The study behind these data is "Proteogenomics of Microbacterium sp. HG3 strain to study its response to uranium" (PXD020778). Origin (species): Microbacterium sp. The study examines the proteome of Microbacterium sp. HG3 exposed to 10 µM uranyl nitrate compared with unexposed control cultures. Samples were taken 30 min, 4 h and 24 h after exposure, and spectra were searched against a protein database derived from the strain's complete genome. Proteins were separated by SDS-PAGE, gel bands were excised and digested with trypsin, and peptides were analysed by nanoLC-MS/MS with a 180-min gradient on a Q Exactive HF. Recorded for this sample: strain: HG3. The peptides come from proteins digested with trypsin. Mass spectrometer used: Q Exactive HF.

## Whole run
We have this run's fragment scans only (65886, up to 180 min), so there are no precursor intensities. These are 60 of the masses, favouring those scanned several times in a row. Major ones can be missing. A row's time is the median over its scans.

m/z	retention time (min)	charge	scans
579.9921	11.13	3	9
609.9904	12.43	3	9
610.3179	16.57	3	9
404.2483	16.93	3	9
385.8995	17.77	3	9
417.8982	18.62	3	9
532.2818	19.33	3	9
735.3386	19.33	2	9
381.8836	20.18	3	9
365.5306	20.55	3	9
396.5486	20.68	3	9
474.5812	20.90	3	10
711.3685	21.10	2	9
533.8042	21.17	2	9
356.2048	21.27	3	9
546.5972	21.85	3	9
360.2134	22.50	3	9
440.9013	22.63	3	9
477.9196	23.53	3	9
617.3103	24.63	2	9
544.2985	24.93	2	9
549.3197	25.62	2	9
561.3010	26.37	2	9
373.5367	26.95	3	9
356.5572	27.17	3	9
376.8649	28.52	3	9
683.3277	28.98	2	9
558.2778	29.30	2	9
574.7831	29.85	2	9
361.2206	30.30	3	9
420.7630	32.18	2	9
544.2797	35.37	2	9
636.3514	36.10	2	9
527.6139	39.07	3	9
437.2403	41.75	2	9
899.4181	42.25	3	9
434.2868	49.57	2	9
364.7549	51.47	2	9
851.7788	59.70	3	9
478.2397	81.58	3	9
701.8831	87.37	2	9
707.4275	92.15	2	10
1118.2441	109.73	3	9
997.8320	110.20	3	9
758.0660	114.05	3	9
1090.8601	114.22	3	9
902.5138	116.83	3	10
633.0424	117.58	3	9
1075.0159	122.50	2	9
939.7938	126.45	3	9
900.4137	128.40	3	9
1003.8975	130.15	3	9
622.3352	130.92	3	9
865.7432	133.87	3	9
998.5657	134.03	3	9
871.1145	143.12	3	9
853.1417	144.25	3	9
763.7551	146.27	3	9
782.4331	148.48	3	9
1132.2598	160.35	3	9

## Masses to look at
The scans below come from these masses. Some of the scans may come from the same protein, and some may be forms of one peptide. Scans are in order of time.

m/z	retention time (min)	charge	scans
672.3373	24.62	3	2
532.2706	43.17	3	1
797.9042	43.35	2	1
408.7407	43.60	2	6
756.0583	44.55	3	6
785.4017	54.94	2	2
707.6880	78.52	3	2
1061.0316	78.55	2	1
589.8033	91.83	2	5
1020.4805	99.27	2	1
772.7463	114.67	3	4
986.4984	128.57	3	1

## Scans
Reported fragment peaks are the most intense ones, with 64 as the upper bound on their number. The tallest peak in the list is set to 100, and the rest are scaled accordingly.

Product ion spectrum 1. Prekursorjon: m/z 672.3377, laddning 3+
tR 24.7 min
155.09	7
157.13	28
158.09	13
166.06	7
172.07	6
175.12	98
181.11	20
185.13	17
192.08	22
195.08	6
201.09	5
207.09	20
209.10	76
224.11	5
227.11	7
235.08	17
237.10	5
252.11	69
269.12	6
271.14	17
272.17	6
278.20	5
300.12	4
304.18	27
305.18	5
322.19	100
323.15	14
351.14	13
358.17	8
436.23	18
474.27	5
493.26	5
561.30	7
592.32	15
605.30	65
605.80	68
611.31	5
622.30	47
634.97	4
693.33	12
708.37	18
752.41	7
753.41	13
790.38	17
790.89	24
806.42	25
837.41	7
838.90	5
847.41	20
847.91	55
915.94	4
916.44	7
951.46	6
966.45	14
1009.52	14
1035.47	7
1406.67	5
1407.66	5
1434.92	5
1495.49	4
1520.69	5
First choice: IAHNGVVDSREEFSVAER 99%
Fragment ions: 157.13 is a2; 158.09 is y1-NH3; 172.07 is internal NG; 175.12 is y1; 181.11 is internal AH-CO; 185.13 is b2; 201.09 is internal AE; 209.10 is internal AH; 224.11 is internal HN-CO; 252.11 is internal HN; 271.14 is internal NGV; 304.18 is b3-H2O; 322.19 is b3; 323.15 is internal AHN; 358.17 is y3-NH3; 436.23 is b4; 474.27 is y4; 493.26 is b5; 561.30 is y5; 592.32 is b6; 605.30 is y10(2+); 605.80 is y10(2+) isotope; 708.37 is y6; 790.38 is y14(2+); 790.89 is y14(2+) isotope; 806.42 is b8; 837.41 is y7; 838.90 is y15-NH3(2+); 847.41 is y15(2+); 847.91 is b16-NH3(2+); 915.94 is y16(2+); 916.44 is y16(2+) isotope; 951.46 is y17(2+); 966.45 is y8; 1406.67 is y12-NH3

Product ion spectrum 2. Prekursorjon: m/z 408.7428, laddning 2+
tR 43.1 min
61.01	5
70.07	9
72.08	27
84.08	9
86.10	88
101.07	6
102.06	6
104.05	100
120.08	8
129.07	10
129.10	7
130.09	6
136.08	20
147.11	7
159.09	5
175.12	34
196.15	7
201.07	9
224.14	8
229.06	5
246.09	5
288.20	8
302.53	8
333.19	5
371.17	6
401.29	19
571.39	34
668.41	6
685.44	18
First choice: MNGLLLR 98%
Fragment ions: 86.10 is immonium L/I; 104.05 is immonium M; 175.12 is y1; 229.06 is b2-NH3; 246.09 is b2; 288.20 is y2; 401.29 is y3; 571.39 is y5; 668.41 is y6-NH3; 685.44 is y6

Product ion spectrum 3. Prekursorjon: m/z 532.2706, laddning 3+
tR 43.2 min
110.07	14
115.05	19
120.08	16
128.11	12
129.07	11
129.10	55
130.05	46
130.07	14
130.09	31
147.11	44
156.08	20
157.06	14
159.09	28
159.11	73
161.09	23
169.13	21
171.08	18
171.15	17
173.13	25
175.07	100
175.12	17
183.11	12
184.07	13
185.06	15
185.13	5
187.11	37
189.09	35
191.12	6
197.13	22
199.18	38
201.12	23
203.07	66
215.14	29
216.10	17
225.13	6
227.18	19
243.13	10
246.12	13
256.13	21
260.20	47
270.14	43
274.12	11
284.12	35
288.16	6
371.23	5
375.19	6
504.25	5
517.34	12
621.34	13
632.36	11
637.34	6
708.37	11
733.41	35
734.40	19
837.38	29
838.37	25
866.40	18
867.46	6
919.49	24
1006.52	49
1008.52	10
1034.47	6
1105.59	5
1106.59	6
First choice: DSVTSVSWTDKELK 99%
Fragment ions: 129.10 is y1-H2O; 130.09 is y1-NH3; 147.11 is y1; 159.09 is immonium W; 175.07 is a2; 185.06 is b2-H2O; 203.07 is b2; 260.20 is y2; 270.14 is internal SVT-H2O; 284.12 is b3-H2O; 288.16 is internal SVT; 371.23 is y3-H2O; 375.19 is internal SVTS; 517.34 is y4; 632.36 is y5; 733.41 is y6; 919.49 is y7; 1006.52 is y8; 1105.59 is y9; 1106.59 is y9 isotope

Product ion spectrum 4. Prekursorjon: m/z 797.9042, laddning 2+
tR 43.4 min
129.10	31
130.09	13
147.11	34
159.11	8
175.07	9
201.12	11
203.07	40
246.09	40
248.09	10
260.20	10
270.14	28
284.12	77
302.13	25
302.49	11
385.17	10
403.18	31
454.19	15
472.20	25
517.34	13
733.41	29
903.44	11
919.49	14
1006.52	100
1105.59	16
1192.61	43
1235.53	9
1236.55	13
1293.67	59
The same neutral mass as scan 3, at another charge and at about the same time. The peaks in common include scan 3's b2, y1, y2, y4, y6, y7, y8 and y9.
First choice: DSVTSVSWTDKELK 99%
Fragment ions: 129.10 is y1-H2O; 130.09 is y1-NH3; 147.11 is y1; 175.07 is a2; 201.12 is internal VT; 203.07 is b2; 260.20 is y2; 284.12 is b3-H2O; 302.13 is b3; 385.17 is b4-H2O; 403.18 is b4; 472.20 is b5-H2O; 517.34 is y4; 733.41 is y6; 919.49 is y7; 1006.52 is y8; 1105.59 is y9; 1192.61 is y10; 1293.67 is y11

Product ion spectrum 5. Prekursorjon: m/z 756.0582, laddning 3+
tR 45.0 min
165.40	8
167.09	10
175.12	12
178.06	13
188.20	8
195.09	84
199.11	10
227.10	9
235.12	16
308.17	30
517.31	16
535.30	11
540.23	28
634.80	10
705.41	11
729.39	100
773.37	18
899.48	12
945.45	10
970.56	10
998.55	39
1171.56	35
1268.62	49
First choice: GHILNLGHGVPPETDPDQLTR 99%
Fragment ions: 167.09 is a2; 175.12 is y1; 195.09 is b2; 199.11 is internal PE-CO; 227.10 is internal PE; 308.17 is b3; 517.31 is y4; 535.30 is b5; 540.23 is internal PPETD; 634.80 is y11(2+); 705.41 is b7; 729.39 is y6; 899.48 is b9; 945.45 is y8; 970.56 is a10; 998.55 is b10; 1171.56 is y10; 1268.62 is y11

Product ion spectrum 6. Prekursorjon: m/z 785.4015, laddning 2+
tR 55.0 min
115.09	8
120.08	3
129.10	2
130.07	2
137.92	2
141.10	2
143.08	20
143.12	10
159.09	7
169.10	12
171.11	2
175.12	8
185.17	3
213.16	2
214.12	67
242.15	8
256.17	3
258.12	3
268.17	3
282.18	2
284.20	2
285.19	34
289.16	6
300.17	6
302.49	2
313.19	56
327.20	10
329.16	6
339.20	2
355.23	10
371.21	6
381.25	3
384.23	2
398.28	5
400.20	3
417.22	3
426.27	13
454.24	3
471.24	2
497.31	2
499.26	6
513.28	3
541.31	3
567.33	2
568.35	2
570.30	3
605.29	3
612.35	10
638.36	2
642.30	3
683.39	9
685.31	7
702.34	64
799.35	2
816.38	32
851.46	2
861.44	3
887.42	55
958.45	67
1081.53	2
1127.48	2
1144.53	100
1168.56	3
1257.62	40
First choice: AAAVIWAANPGMQGGR 99%
Fragment ions: 115.09 is a2; 143.08 is b2; 143.12 is internal AV-CO; 159.09 is immonium W; 171.11 is internal AV; 175.12 is y1; 185.17 is internal VI-CO; 213.16 is internal VI; 214.12 is b3; 242.15 is internal AAV; 258.12 is internal WA; 284.20 is internal AVI; 285.19 is a4; 289.16 is y3; 300.17 is internal IW; 313.19 is b4; 329.16 is internal WAA; 355.23 is internal AAVI; 371.21 is internal IWA; 400.20 is y4-NH3; 417.22 is y4; 426.27 is b5; 605.29 is y6; 612.35 is b6; 683.39 is b7; 685.31 is y7-NH3; 702.34 is y7; 799.35 is y8-NH3; 816.38 is y8; 887.42 is y9; 958.45 is y10; 1144.53 is y11; 1257.62 is y12

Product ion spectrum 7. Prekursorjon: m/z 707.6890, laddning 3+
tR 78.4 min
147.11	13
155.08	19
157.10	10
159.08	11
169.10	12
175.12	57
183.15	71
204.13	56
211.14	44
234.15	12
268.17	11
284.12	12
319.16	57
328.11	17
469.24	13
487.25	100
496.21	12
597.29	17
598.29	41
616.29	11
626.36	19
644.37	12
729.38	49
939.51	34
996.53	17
First choice: VGLPDDPATQMGPIIEPADGK 99%
Fragment ions: 147.11 is y1; 155.08 is internal GP; 157.10 is b2; 169.10 is internal PA; 183.15 is internal LP-CO; 204.13 is y2; 211.14 is internal LP; 268.17 is internal GLP; 284.12 is internal DPA; 319.16 is y3; 328.11 is internal PDD; 469.24 is y5-H2O; 487.25 is y5; 496.21 is internal PDDPA; 597.29 is b6; 598.29 is y6-H2O; 616.29 is y6; 729.38 is y7; 939.51 is y9; 996.53 is y10

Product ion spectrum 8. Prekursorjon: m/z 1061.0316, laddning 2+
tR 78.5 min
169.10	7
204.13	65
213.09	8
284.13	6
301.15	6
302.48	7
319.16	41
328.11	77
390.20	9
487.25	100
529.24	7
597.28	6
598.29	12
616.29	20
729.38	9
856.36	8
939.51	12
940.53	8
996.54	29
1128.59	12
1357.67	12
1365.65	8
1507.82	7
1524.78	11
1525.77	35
Same neutral mass as scan 7, at another charge and at about the same time. Shared peaks include that scan's b6, y2, y3, y5, y6, y7, y9 and y10.
First choice: VGLPDDPATQMGPIIEPADGK 90%
Fragment ions: 169.10 is internal PA; 204.13 is y2; 213.09 is internal PD; 284.13 is internal DPA; 301.15 is y3-H2O; 319.16 is y3; 328.11 is internal PDD; 390.20 is y4; 487.25 is y5; 597.28 is b6; 598.29 is y6-H2O; 616.29 is y6; 729.38 is y7; 939.51 is y9; 996.54 is y10; 1524.78 is y15

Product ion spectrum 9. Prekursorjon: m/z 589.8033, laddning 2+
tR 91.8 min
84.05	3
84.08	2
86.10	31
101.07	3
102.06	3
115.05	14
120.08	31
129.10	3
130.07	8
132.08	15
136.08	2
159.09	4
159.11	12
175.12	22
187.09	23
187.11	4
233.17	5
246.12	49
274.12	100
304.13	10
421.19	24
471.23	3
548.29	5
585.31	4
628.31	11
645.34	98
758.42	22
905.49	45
First choice: SWFLPPFER 99%
Fragment ions: 84.05 is immonium E-H2O; 86.10 is immonium L/I; 102.06 is immonium E; 120.08 is immonium F; 159.09 is immonium W; 175.12 is y1; 246.12 is a2; 274.12 is b2; 421.19 is b3; 471.23 is internal PPFE; 548.29 is y4; 628.31 is y5-NH3; 645.34 is y5; 758.42 is y6; 905.49 is y7

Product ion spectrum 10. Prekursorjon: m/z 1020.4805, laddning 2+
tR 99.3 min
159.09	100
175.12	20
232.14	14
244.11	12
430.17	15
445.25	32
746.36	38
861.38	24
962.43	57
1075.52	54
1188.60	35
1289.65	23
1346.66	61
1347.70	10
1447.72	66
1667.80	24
First choice: GEWGYTGTLITDWDNVGR 99%
Fragment ions: 159.09 is immonium W; 175.12 is y1; 232.14 is y2; 244.11 is internal WG; 430.17 is b4; 445.25 is y4; 746.36 is y6; 861.38 is y7; 962.43 is y8; 1075.52 is y9; 1188.60 is y10; 1289.65 is y11; 1346.66 is y12; 1447.72 is y13; 1667.80 is y15

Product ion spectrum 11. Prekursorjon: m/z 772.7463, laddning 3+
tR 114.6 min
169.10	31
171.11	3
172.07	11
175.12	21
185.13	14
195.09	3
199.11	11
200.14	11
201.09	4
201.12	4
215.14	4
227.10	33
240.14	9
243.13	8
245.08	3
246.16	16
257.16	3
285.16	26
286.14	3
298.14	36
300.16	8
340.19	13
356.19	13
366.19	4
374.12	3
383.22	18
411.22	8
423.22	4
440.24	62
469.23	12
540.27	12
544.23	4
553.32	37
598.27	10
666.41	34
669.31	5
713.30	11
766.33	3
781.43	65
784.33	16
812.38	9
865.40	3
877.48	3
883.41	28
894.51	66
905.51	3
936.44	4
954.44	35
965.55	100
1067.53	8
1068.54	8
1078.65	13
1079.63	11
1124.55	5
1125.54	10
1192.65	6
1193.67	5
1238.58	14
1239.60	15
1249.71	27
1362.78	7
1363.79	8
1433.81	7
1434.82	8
First choice: APELEEDVALGNIALDLLGHAR 95%
Fragment ions: 169.10 is b2; 171.11 is internal VA; 172.07 is internal GN; 175.12 is y1; 185.13 is internal AL; 195.09 is internal GH; 199.11 is internal PE-CO; 215.14 is internal EL-CO; 227.10 is internal PE; 243.13 is internal EL; 245.08 is internal ED; 246.16 is y2; 285.16 is internal LGN; 286.14 is internal DVA; 298.14 is b3; 300.16 is internal ALD; 340.19 is internal PEL; 356.19 is internal ALGN; 366.19 is y3-NH3; 374.12 is internal EED; 383.22 is y3; 411.22 is b4; 423.22 is y4-NH3; 440.24 is y4; 469.23 is internal PELE; 540.27 is b5; 553.32 is y5; 598.27 is internal PELEE; 666.41 is y6; 669.31 is b6; 713.30 is internal PELEED; 766.33 is b7-H2O; 781.43 is y7; 784.33 is b7; 865.40 is b8-H2O; 877.48 is y8-NH3; 883.41 is b8; 894.51 is y8; 936.44 is b9-H2O; 954.44 is b9; 965.55 is y9; 1067.53 is b10; 1068.54 is b10 isotope; 1124.55 is b11; 1238.58 is b12; 1249.71 is y12; 1362.78 is y13; 1363.79 is y13 isotope; 1433.81 is y14; 1434.82 is y14 isotope

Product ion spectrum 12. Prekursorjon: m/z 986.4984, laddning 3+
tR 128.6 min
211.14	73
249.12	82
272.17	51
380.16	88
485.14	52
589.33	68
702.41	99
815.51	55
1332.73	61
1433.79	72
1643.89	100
First choice: TFMLGYQTTDGVPITTNDWLLSDVLR selected as M+1 55%
Fragment ions: 211.14 is internal PI; 249.12 is b2; 380.16 is b3; 589.33 is y5; 702.41 is y6; 815.51 is y7

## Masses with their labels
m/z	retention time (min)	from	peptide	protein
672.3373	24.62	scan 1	IAHNGVVDSREEFSVAER	-
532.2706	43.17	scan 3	DSVTSVSWTDKELK	Glycoside hydrolase family 3 C-terminal domain-containing protein (A0ACD4B782)
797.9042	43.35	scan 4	DSVTSVSWTDKELK	Glycoside hydrolase family 3 C-terminal domain-containing protein (A0ACD4B782)
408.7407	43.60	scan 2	MNGLLLR	-
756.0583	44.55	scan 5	GHILNLGHGVPPETDPDQLTR	-
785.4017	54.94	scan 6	AAAVIWAANPGMQGGR	Glycoside hydrolase family 3 C-terminal domain-containing protein (A0ACD4B782)
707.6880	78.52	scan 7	VGLPDDPATQMGPIIEPADGK	-
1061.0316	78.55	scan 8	VGLPDDPATQMGPIIEPADGK	-
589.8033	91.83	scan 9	SWFLPPFER	Glycoside hydrolase family 3 C-terminal domain-containing protein (A0ACD4B782)
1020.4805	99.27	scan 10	GEWGYTGTLITDWDNVGR	Glycoside hydrolase family 3 C-terminal domain-containing protein (A0ACD4B782)
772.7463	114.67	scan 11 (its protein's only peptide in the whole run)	APELEEDVALGNIALDLLGHAR	Putative phenylacetic acid degradation protein PaaC/phenylacetate-CoA oxygenase, PaaI subunit (A0A4Y4B3R9) (rests on one peptide)
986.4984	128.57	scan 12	TFMLGYQTTDGVPITTNDWLLSDVLR selected as M+1 (uncertain)	Glycoside hydrolase family 3 C-terminal domain-containing protein (A0ACD4B782), if the peptide is right

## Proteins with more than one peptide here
- Scans 3, 4, 6, 9 and 10: 4 peptides of Glycoside hydrolase family 3 C-terminal domain-containing protein (NMQ05_01810, A0ACD4B782, Microbacterium maritypicum). These scans cover residues 217-225, 259-276, 555-570 and 674-687 of its 748 residues. Scan 12 may belong here too.